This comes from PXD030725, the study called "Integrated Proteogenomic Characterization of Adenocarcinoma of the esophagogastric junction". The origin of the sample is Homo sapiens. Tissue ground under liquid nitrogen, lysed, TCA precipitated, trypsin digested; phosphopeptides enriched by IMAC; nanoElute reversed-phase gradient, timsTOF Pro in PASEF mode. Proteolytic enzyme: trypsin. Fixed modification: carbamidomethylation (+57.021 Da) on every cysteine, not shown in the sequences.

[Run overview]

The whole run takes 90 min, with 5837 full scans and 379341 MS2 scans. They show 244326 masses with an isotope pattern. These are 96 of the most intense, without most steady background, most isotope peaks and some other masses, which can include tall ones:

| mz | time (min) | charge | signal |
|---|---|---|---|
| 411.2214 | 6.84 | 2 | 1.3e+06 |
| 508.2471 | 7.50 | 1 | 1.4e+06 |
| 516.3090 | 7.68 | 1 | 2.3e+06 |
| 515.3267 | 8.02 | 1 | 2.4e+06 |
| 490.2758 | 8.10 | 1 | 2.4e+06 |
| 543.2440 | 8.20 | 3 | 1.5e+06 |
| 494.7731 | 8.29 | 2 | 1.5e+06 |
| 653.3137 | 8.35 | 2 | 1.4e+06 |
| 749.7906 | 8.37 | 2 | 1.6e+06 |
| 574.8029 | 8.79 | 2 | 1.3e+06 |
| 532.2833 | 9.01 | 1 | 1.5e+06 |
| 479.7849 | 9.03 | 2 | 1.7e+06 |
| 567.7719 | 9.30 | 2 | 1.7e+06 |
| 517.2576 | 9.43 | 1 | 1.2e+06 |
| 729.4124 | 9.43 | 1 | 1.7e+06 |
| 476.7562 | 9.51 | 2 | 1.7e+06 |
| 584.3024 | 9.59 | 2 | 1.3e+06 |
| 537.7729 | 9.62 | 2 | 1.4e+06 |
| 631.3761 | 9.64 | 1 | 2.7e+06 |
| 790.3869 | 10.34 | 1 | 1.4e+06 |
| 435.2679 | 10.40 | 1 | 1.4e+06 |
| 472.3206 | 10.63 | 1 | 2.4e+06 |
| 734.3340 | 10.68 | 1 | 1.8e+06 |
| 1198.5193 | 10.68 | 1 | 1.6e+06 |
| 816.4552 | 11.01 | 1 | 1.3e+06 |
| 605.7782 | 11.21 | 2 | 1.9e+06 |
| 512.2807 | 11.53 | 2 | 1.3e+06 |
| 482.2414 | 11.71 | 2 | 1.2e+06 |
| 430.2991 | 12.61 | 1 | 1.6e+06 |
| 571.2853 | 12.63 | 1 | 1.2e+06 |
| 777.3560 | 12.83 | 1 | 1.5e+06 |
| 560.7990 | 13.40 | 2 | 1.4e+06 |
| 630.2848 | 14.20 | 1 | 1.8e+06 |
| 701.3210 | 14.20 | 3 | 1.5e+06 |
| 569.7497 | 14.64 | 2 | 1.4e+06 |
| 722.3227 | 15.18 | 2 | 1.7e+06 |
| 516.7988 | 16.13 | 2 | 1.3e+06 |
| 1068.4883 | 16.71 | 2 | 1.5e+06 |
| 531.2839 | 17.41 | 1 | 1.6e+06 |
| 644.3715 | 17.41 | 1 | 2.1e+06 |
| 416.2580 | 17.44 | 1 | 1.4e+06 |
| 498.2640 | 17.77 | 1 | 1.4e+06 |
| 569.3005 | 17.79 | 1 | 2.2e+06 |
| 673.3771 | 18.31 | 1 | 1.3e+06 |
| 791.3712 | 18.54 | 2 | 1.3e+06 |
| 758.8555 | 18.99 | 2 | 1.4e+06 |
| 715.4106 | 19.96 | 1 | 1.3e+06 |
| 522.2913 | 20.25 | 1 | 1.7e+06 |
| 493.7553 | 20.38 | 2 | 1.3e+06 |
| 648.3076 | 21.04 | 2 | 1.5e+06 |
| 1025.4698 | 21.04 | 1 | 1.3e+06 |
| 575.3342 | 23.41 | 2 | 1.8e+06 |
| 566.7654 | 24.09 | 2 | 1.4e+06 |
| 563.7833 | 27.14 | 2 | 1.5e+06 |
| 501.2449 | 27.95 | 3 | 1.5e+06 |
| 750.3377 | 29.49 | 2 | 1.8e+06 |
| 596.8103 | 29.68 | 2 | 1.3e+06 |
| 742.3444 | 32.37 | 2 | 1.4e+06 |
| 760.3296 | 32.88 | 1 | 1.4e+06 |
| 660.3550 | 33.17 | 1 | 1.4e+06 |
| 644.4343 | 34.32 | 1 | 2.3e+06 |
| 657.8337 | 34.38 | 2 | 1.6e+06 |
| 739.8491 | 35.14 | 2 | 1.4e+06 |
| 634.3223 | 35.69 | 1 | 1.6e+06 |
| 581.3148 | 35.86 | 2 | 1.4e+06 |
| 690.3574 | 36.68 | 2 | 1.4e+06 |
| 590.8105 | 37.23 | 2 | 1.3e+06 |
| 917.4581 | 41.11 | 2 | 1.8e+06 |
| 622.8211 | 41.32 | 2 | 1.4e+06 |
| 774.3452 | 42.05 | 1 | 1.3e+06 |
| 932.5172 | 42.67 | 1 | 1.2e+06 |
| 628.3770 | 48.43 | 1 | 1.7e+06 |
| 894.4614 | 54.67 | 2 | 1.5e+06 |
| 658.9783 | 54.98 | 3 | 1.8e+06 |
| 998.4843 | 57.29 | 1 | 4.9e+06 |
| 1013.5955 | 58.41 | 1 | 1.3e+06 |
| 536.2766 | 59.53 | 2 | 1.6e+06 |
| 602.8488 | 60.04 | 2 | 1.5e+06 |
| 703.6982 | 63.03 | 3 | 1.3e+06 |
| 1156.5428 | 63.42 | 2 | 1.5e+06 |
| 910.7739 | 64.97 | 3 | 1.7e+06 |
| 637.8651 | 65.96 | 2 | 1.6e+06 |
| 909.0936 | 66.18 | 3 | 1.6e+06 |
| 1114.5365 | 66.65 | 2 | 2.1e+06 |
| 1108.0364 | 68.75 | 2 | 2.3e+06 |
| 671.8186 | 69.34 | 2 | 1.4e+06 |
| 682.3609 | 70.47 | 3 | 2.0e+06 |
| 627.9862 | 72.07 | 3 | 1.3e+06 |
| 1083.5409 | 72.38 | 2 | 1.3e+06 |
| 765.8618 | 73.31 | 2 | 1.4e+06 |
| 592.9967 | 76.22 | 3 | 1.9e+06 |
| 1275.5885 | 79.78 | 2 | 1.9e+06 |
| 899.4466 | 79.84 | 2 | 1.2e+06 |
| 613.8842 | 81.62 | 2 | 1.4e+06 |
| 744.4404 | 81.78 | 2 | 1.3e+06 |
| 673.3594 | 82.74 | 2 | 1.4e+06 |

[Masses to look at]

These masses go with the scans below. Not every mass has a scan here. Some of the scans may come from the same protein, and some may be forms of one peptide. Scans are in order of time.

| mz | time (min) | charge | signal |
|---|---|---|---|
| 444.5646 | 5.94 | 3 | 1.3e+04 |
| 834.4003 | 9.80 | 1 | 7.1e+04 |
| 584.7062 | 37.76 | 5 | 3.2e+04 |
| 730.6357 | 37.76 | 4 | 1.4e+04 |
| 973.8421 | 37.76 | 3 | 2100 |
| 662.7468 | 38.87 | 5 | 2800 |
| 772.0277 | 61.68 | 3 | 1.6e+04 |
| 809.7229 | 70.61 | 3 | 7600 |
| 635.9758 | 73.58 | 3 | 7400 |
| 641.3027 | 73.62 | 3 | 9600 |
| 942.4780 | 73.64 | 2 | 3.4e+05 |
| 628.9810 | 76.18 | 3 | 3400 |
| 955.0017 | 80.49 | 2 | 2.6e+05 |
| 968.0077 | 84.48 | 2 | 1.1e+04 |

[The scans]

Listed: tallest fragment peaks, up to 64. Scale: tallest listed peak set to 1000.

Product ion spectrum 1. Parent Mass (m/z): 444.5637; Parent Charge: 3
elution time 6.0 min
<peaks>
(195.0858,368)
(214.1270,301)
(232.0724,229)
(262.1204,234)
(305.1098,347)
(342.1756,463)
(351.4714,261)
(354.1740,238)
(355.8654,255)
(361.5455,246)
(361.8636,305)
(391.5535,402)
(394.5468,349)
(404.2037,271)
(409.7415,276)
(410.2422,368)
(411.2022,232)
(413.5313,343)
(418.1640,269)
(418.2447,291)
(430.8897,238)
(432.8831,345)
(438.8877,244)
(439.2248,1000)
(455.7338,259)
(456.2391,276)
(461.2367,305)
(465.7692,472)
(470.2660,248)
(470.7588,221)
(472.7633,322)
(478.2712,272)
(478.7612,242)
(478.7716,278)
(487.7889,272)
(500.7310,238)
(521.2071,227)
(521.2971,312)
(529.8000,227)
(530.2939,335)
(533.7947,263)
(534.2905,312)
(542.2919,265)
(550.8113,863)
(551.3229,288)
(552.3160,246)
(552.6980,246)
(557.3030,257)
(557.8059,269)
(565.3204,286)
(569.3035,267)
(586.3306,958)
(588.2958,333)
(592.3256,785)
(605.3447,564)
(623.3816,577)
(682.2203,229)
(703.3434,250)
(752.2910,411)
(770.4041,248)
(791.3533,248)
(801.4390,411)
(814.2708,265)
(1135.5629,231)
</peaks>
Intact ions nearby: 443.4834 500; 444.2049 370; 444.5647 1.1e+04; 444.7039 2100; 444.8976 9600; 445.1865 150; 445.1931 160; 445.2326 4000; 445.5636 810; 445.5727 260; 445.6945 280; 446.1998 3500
Fragment ions: -
Call: not identified

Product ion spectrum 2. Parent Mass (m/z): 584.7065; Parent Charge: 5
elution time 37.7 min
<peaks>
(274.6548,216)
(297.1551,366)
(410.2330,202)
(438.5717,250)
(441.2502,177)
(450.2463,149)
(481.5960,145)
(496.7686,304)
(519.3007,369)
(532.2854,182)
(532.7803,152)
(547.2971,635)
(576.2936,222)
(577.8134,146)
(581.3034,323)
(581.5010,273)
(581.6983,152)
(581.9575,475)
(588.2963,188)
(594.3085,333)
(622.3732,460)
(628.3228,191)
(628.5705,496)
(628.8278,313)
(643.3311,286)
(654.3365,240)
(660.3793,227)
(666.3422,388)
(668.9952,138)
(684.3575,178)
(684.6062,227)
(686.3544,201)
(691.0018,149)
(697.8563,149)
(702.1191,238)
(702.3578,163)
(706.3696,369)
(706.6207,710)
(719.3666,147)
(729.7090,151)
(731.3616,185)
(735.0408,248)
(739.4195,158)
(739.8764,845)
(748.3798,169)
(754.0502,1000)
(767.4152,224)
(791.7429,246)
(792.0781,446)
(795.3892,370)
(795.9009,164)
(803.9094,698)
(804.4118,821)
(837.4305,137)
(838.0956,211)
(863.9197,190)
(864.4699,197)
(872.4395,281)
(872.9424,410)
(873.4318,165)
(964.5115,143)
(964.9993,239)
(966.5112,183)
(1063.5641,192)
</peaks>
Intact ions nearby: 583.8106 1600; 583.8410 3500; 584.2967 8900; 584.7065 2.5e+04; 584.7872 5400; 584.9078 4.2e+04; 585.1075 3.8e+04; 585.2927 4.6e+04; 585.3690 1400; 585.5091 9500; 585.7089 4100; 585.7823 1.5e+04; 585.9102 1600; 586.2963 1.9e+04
Fragment ions: y5 = 622.37; y11^2 = 666.34; y12^2 +F = 739.88; y13^2 +Q = 803.91; y14^2 +H = 872.44; y14^3 = 581.96; y16^3 +AL = 643.33; y18^3 +FQ = 735.04; y19^3 +G = 754.05; y20^3 +I = 791.74; y21^3 +H = 837.43; b3 +PAQ = 297.16; b4 +L = 410.23; b5 +H = 547.30; b6 +I = 660.38; b8 +GF = 864.47; b9^2 +Q = 496.77; b10 +A = 1063.56; b10^2 = 532.29; b12^3 +LH = 438.57; y10-NH3^2 = 577.81; y12-NH3^2 = 731.36; y13-NH3^2 = 795.39; y14-NH3^2 = 863.92; a5 = 519.30; precursor-NH3^5 = 581.30; int AQLH = 450.25; precursor-NH3^5 M+1 = 581.50; precursor-NH3^5 M+2 = 581.70; y20^3 M+1 = 792.08; y13^2 M+1 = 804.41; y14^2 M+1 = 872.94
Call: PAQLHIGFQALHQFCAQHGRPPRPR
Reliability: very strong, 99%
From: Ubiquitin-like modifier-activating enzyme 1 (UBA1, P22314)

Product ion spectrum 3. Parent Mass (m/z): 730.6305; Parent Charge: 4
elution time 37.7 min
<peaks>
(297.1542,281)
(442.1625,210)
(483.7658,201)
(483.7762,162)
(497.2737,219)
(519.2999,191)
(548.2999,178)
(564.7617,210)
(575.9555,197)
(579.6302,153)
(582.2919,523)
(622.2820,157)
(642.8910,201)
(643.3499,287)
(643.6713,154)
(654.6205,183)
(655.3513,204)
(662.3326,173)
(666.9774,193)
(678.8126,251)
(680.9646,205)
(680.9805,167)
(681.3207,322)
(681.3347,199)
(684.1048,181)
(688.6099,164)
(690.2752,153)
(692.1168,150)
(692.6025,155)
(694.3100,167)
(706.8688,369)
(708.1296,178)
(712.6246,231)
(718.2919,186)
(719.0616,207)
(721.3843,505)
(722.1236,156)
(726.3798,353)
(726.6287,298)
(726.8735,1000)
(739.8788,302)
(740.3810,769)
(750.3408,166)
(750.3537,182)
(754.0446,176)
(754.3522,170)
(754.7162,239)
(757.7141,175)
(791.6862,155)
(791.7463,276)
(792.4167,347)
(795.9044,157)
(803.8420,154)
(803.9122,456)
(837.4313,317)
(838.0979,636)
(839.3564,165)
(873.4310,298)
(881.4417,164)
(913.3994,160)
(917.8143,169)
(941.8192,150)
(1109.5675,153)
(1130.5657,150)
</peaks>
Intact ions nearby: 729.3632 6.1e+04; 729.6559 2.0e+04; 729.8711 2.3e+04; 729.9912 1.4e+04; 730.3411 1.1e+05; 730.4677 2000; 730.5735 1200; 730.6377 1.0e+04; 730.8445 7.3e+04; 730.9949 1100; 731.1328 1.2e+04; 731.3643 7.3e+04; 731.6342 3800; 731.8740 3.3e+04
The same neutral mass as scan 2, in a different charge state and at about the same time. Recurring here: that scan's b3, y12^2, y13^2, y19^3, y20^3 and y21^3.
Fragment ions: y12^2 = 739.88; y13^2 +Q = 803.91; y19^2 = 1130.57; y19^3 = 754.04; y20^3 +I = 791.75; y21^3 +H = 837.43; y23^3 +QL = 917.81; y23^4 = 688.61; b3 +PAQ = 297.15; b13^2 = 721.38; b6-NH3 = 643.35; precursor-NH3^4 = 726.38; precursor-NH3^4 M+1 = 726.63; precursor-NH3^4 M+2 = 726.87
Call: PAQLHIGFQALHQFCAQHGRPPRPR
Reliability: moderate, 65%
From: Ubiquitin-like modifier-activating enzyme 1 (UBA1, P22314), if the peptide is right

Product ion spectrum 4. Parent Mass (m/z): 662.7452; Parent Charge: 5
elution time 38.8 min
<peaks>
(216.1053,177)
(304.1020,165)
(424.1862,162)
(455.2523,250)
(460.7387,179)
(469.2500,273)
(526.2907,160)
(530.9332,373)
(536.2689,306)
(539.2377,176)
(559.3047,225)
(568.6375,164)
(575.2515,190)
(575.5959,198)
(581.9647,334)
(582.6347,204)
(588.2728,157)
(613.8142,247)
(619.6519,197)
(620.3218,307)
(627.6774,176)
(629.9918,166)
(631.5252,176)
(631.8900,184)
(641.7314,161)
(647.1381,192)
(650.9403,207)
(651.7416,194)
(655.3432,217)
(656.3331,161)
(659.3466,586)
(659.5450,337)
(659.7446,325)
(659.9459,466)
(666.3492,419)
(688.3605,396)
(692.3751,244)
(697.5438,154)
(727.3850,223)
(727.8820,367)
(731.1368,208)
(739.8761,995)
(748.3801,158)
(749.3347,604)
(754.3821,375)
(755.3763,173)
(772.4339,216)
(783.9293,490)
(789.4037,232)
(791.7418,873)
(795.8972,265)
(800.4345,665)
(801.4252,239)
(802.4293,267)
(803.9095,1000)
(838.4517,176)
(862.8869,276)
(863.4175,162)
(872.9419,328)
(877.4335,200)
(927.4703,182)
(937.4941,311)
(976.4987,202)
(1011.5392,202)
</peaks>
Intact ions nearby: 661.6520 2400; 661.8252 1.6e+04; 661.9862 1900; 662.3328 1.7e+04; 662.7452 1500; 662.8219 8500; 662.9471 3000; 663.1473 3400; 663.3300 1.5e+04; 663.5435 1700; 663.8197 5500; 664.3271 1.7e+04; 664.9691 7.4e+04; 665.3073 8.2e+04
Compared with scan 2, the neutral mass is about 390.19 Da heavier. Recurring here: scan 2's y11^2, y12^2, y13^2, y14^3 and y20^3. Moved by the same mass, divided by the ion's charge: scan 2's b4 to 800.43 (b7 here), b5 to 937.49 (b8 here), b10^2 to 727.39 (b13^2 here), b12^3 to 568.64 (b15^3 here).
Fragment ions: y11^2 = 666.35; y12^2 +F = 739.88; y13^2 +Q = 803.91; y13^3 = 536.27; y14^3 +H = 581.96; y15^3 +L = 619.65; y20^3 = 791.74; b7 = 800.43; b8 +H = 937.49; b8^2 = 469.25; b13^2 = 727.39; b14^2 +L = 783.93; b15^3 +H = 568.64; b8-NH3^2 = 460.74; precursor-NH3^5 = 659.35; precursor-NH3^5 M+1 = 659.55; precursor-NH3^5 M+2 = 659.74; precursor-NH3^5 M+3 = 659.95; b13^2 M+1 = 727.88
Call: FSRPAQLHIGFQALHQFCAQHGRPPRPR
Reliability: strong, 90%
From: Ubiquitin-like modifier-activating enzyme 1 (UBA1, P22314)

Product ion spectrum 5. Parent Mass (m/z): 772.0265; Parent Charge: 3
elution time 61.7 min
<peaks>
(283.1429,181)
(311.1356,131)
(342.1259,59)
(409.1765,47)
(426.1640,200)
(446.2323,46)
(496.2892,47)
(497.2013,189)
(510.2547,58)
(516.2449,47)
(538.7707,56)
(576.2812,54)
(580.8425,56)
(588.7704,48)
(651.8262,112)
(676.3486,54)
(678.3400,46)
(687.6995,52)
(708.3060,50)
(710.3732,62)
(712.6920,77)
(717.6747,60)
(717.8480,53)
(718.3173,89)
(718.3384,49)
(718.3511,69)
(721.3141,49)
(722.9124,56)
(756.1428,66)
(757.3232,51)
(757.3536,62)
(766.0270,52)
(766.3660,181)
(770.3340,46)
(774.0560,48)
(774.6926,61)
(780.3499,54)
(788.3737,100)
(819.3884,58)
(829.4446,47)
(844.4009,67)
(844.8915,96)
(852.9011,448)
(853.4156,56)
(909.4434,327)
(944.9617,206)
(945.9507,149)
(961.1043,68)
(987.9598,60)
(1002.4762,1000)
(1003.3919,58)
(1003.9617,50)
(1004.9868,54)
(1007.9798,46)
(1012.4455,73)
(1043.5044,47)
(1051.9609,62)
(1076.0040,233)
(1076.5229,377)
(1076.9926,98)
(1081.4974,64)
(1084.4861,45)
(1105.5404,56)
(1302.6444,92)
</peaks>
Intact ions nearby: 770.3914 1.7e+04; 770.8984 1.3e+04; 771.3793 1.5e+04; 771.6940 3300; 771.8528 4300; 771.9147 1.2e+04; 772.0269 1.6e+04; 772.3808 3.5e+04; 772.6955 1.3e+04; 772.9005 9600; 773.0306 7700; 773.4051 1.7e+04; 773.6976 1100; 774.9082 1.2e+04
Fragment ions: y9^2 = 538.77; y11 +PE = 1302.64; y11^2 = 651.83; y13^2 +CL = 788.37; y14^2 +E = 852.90; y15^2 +L = 909.44; y16^2 +A = 944.96; y17^2 +D = 1002.48; y18^2 +F = 1076.00; y18^3 = 717.67; b2 +YF = 311.14; b3 +D = 426.16; b4 +A = 497.20; b8 = 1012.45; b18^2 = 1084.49; y14-NH3^2 = 844.40; b6-H2O = 721.31; a2 = 283.14; precursor-H2O^3 = 766.03; precursor-NH3^3 = 766.37; int PED = 342.13; int LECL = 516.24
Call: YFDALECLPEDKEVLTEDK
Reliability: very strong, 99%
From: Ubiquitin-like modifier-activating enzyme 1 (UBA1, P22314)

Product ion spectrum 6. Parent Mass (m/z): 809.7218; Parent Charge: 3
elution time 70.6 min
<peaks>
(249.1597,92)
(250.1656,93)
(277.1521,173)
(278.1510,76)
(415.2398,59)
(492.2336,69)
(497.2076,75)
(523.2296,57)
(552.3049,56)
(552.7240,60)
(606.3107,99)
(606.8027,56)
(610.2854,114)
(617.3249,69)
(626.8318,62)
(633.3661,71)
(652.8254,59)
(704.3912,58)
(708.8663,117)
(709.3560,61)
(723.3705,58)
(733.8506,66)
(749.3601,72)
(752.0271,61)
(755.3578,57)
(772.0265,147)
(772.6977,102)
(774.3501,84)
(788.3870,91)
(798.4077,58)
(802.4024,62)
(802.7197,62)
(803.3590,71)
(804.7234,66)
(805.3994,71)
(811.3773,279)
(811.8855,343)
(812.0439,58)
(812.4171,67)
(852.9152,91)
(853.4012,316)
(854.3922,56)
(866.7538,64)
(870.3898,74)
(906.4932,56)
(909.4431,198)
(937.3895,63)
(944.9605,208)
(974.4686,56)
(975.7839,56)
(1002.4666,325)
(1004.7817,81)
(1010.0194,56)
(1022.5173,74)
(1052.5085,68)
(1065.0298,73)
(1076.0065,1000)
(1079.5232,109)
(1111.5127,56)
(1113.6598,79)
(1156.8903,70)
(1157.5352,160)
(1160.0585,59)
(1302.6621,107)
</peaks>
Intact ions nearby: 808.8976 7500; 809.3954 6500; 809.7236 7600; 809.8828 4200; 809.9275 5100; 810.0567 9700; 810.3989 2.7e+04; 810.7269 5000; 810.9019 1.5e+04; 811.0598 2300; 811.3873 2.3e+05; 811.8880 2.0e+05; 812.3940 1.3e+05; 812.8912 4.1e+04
Against scan 5, the neutral mass is about 113.09 Da heavier. Shared peaks include scan 5's y11, y13^2, y14^2, y15^2, y16^2, y17^2 and y18^2. Shifted by that mass: scan 5's b4 to 610.29 (b5 here).
Fragment ions: y4 = 492.23; y6 +VL = 704.39; y11 = 1302.66; y13^2 +CL = 788.39; y14^2 +E = 852.92; y15^2 +L = 909.44; y16^2 +A = 944.96; y17^2 +D = 1002.47; y18^2 +F = 1076.01; y19^2 +Y = 1157.54; y19^3 = 772.03; b2 +LY = 277.15; b5 +FDA = 610.29; b6 +L = 723.37; b14-H2O^2 = 853.40; a2 = 249.16
Call: LYFDALECLPEDKEVLTEDK
Reliability: very strong, 99%
From: Ubiquitin-like modifier-activating enzyme 1 (UBA1, P22314)

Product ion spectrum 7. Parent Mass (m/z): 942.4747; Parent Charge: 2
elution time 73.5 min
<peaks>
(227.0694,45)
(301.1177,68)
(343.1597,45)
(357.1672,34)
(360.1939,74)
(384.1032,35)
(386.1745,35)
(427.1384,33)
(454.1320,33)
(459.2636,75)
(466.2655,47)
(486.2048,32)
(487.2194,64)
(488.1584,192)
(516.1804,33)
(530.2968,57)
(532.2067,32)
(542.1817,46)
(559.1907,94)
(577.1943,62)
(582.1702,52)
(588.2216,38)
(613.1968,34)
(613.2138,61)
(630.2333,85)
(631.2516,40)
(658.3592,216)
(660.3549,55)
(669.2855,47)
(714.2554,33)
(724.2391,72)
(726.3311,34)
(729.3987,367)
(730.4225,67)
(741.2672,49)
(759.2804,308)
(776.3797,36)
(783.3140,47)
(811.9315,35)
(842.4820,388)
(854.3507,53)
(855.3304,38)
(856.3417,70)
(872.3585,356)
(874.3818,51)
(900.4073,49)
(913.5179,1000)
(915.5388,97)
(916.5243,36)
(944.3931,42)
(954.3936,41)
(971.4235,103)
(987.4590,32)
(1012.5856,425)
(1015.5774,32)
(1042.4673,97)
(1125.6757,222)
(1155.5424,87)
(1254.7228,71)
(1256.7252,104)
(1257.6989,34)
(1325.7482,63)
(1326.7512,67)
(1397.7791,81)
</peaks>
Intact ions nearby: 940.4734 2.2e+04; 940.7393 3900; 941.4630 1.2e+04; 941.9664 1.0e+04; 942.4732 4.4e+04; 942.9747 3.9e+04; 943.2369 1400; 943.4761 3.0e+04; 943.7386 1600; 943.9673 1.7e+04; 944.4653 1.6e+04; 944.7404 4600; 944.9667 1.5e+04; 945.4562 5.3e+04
Fragment ions: y3 +NAR = 360.19; y4 +V = 459.26; y5 +A = 530.30; y6 +Q = 658.36; y7 +A = 729.40; y8 +L = 842.48; y9 +A = 913.52; y10 +V = 1012.59; y11 +L = 1125.68; y12 +E = 1254.72; y13 +A = 1325.75; b4 = 488.16; b5 +A = 559.19; b6 +A = 630.23; b7 +E = 759.28; b8 +L = 872.36; b9 +V = 971.42; b10 +A = 1042.47; b11 +L = 1155.54; y16-H2O^2 = 811.93; b2-NH3 = 227.07; b5-NH3 = 542.18; b6-NH3 = 613.21; b7-H2O = 741.27; b8-H2O = 854.35; b8-NH3 = 855.33; b9-NH3 = 954.39; y13 M+1 = 1326.75
Call: NEEDAAELVALAQAVNAR
Reliability: very strong, 99%
From: Ubiquitin-like modifier-activating enzyme 1 (UBA1, P22314)

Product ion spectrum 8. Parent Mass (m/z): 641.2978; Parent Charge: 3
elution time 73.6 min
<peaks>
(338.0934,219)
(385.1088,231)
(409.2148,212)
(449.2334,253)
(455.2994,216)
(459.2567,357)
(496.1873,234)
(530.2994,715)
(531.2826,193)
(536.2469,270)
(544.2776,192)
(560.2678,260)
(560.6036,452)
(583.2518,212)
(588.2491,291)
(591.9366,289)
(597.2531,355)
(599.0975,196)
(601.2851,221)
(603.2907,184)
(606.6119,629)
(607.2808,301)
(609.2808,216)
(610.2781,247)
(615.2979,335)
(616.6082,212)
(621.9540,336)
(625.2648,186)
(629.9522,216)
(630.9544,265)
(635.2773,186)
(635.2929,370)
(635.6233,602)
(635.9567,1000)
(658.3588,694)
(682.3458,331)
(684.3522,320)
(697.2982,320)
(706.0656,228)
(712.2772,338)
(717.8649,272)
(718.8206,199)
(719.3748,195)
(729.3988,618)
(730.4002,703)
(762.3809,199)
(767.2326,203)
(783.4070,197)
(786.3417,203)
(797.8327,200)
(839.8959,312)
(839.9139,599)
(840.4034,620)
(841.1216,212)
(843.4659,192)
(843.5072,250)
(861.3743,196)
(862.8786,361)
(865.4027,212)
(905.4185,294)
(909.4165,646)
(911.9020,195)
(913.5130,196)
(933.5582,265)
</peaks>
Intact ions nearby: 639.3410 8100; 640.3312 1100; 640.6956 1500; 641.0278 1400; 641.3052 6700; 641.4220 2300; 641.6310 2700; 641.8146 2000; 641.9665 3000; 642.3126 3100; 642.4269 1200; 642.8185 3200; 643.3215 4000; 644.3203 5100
Fragment ions: y4 = 459.26; y5 +A = 530.30; y6 +Q = 658.36; y7 +A = 729.40; y9 +AL = 913.51; y13^2 = 682.35; y14^2 +A = 717.86; y16^2 +ED = 839.91; y16^3 = 560.27; precursor-H2O^3 = 635.29; precursor-NH3^3 = 635.62; y16^3 M+1 = 560.60; precursor-NH3^3 M+1 = 635.96
Call: NEEDAAELVALAQAVNAR with a calcium ion in place of two protons (+37.947 Da) (unlocalised)
Reliability: weak, 40%
From: Ubiquitin-like modifier-activating enzyme 1 (UBA1, P22314), if the peptide is right

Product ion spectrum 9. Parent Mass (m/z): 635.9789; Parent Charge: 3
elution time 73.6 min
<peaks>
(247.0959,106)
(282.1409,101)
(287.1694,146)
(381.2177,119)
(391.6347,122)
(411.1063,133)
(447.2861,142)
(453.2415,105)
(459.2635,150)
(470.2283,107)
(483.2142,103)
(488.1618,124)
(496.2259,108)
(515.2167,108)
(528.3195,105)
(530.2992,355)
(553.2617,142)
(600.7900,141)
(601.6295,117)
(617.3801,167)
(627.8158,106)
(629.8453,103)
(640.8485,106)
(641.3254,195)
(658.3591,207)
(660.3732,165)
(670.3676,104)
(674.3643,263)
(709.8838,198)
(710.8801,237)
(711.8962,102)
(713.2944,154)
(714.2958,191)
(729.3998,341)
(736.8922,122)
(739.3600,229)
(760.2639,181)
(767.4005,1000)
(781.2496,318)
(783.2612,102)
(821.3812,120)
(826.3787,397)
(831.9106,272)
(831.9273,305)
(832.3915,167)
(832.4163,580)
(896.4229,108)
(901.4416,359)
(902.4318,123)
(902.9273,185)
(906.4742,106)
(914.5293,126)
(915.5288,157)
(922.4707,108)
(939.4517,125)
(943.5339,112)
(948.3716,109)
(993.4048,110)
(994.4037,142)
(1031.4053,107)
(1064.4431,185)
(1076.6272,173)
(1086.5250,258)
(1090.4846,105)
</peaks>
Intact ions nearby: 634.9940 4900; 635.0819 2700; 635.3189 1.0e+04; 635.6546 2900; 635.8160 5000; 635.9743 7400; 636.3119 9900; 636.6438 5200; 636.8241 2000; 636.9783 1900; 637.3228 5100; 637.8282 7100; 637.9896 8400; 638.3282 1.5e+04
Compared with scan 7, the neutral mass is about 21.98 Da heavier. The peaks in common include that scan's b4, y4, y5, y6 and y7. Moved by the same mass: that scan's b7 to 781.25, b9 to 993.40, b10 to 1064.44.
Fragment ions: y4 = 459.26; y5 +A = 530.30; y6 +Q = 658.36; y7 +A = 729.40; y13^2 = 674.36; y14^2 +A = 709.88; y15^2 +D = 767.40; y16^2 +E = 831.93; b4 = 488.16; b7 +AAE[Cation:Na] = 781.25; b9 +LV = 993.40; b10 +A = 1064.44; y6-NH3 = 641.33; y12-H2O^2 = 629.85
Call: NEEDAAELVALAQAVNAR plus a sodium ion in place of a proton (+21.982 Da), site not determined
Reliability: strong, 90%
From: Ubiquitin-like modifier-activating enzyme 1 (UBA1, P22314)

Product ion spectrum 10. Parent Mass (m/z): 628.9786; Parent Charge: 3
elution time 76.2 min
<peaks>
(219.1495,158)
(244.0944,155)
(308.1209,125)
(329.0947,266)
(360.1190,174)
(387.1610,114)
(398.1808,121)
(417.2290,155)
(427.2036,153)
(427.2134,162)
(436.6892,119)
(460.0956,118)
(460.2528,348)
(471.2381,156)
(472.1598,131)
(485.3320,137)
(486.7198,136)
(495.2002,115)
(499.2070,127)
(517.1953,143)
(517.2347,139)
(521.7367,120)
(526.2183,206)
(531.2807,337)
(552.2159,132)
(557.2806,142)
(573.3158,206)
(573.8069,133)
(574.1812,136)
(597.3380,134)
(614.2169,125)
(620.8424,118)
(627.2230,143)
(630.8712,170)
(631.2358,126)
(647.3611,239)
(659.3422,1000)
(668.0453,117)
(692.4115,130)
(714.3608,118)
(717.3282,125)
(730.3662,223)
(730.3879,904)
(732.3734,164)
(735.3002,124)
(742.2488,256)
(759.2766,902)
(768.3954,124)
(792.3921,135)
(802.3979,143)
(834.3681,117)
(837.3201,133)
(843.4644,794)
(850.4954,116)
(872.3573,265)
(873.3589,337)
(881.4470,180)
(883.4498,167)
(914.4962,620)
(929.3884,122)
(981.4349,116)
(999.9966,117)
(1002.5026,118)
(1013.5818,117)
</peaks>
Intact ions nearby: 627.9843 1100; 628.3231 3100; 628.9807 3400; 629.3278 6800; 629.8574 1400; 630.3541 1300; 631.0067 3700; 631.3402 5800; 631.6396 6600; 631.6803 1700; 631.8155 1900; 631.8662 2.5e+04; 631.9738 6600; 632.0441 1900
Relative to scan 7, this peptide measures about 0.98 Da heavier. Shared peaks include scan 7's b7 and b8. Moved by the same mass: that scan's y4 to 460.25, y5 to 531.28, y6 to 659.34, y7 to 730.39, y8 to 843.46.
Fragment ions: y4 = 460.25; y5 +A = 531.28; y6 +Q = 659.34; y7 +A = 730.39; y8 +L = 843.46; y9 +A = 914.50; y10 +V = 1013.58; b2 +NE = 244.09; b7 = 759.28; b8 +L = 872.36; b7-NH3 = 742.25
Call: NEEDAAELVALAQAVN[Deamidated]AR
Reliability: strong, 90%
From: Ubiquitin-like modifier-activating enzyme 1 (UBA1, P22314)

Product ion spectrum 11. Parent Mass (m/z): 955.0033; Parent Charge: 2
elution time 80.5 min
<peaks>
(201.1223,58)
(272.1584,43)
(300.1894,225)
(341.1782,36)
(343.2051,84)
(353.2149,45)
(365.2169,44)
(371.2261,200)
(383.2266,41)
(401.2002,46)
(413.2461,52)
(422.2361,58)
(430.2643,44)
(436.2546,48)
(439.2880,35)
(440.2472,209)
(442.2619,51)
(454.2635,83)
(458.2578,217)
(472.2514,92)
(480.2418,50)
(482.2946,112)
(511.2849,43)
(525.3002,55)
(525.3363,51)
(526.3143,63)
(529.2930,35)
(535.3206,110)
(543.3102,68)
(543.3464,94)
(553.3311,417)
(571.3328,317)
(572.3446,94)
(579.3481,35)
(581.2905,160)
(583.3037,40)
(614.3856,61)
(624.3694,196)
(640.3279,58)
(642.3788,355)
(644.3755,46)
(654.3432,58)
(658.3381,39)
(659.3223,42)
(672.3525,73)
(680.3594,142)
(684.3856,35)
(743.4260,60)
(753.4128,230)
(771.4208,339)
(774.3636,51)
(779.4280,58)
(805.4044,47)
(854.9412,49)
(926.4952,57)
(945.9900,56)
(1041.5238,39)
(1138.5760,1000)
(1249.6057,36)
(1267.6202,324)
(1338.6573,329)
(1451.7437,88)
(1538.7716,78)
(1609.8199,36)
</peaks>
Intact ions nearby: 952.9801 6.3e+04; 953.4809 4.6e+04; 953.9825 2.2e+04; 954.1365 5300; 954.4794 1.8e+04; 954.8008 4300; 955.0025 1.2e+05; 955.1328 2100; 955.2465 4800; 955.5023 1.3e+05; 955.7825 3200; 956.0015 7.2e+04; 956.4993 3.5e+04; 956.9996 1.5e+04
Fragment ions: y3 +FAK = 365.22; y4 +D = 480.24; y5 +T = 581.29; y6 +V = 680.36; y7 +V = 779.43; y8 +F = 926.50; y9 +D = 1041.52; y10 +P = 1138.58; y11 +E = 1267.62; y12 +A = 1338.66; y13 +L = 1451.74; y14 +S = 1538.77; y15 +A = 1609.82; y15^2 = 805.40; y16^2 +V = 854.94; b2 +SL = 201.12; b3 +V = 300.19; b4 +A = 371.23; b5 +S = 458.26; b7 +LA = 642.38; b8 +E = 771.42; y11-H2O = 1249.61; b4-H2O = 353.21; b5-H2O = 440.25; b6-H2O = 553.33; b7-H2O = 624.37; b8-H2O = 753.41; a5 = 430.26; a7 = 614.39; a8 = 743.43; precursor-H2O^2 = 945.99; int ASL = 272.16; int SLAE = 401.20
Call: SLVASLAEPDFVVTDFAK
Reliability: very strong, 99%
From: Ubiquitin-like modifier-activating enzyme 1 (UBA1, P22314)

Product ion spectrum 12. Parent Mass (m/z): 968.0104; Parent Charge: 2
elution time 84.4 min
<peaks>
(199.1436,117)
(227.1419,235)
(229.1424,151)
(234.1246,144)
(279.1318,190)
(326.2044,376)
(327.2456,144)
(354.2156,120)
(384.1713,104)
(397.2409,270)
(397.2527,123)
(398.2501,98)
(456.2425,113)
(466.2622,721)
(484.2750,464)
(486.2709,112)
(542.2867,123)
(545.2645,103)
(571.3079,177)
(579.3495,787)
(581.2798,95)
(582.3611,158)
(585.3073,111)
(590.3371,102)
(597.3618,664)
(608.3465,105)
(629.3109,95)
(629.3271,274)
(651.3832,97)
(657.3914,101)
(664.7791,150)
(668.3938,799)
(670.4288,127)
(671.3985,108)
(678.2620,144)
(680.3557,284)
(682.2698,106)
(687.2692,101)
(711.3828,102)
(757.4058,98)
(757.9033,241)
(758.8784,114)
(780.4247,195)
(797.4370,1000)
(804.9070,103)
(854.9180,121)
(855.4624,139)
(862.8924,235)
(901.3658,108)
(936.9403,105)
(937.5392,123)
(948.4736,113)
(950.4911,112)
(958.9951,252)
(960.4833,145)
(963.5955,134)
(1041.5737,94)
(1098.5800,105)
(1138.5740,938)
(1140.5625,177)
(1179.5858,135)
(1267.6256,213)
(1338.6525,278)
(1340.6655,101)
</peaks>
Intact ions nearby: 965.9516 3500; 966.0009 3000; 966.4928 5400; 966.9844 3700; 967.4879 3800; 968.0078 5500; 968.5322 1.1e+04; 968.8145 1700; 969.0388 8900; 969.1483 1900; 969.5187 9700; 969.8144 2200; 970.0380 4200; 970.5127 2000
Fragment ions: y6 = 680.36; y10 = 1138.57; y11 +E = 1267.63; y12 +A = 1338.65; b2 +[Delta:H(2)C(2)]-SL = 227.14; b3 +V = 326.20; b4 +A = 397.24; b5 +S = 484.28; b6 +L = 597.36; b7 +A = 668.39; b8 +E = 797.44; b5-H2O = 466.26; b6-H2O = 579.35; a2 = 199.14; precursor-H2O^2 = 959.00
Call: [Delta:H(2)C(2)]-SLVASLAEPDFVVTDFAK
Reliability: weak, 40%
From: Ubiquitin-like modifier-activating enzyme 1 (UBA1, P22314), if the peptide is right

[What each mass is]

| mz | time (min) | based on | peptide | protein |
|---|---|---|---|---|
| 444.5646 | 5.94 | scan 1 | unlabelled | - |
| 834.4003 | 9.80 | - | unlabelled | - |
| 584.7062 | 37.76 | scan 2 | PAQLHIGFQALHQFCAQHGRPPRPR | UBA1 |
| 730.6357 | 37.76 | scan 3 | PAQLHIGFQALHQFCAQHGRPPRPR (uncertain) | UBA1, if the peptide is right |
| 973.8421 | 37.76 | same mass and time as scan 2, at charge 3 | PAQLHIGFQALHQFCAQHGRPPRPR | UBA1 |
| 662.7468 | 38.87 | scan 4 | FSRPAQLHIGFQALHQFCAQHGRPPRPR | UBA1 |
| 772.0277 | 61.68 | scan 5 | YFDALECLPEDKEVLTEDK | UBA1 |
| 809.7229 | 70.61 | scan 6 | LYFDALECLPEDKEVLTEDK | UBA1 |
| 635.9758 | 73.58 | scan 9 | NEEDAAELVALAQAVNAR plus a sodium ion in place of a proton (+21.982 Da), site not determined | UBA1 |
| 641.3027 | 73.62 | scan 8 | NEEDAAELVALAQAVNAR with a calcium ion in place of two protons (+37.947 Da) (unlocalised) (only a guess) | UBA1, if the peptide is right |
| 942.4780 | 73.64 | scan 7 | NEEDAAELVALAQAVNAR | UBA1 |
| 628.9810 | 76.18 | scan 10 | NEEDAAELVALAQAVN[Deamidated]AR | UBA1 |
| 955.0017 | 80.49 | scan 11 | SLVASLAEPDFVVTDFAK | UBA1 |
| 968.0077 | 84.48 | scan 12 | [Delta:H(2)C(2)]-SLVASLAEPDFVVTDFAK (only a guess) | UBA1, if the peptide is right |

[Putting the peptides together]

- Scans 2, 4, 5, 6, 7, 9, 10 and 11: 6 peptides of Ubiquitin-like modifier-activating enzyme 1 (UBA1, P22314). These scans cover residues 305-368 and 424-443 of its 1058 residues. Scans 3, 8 and 12 may belong here too.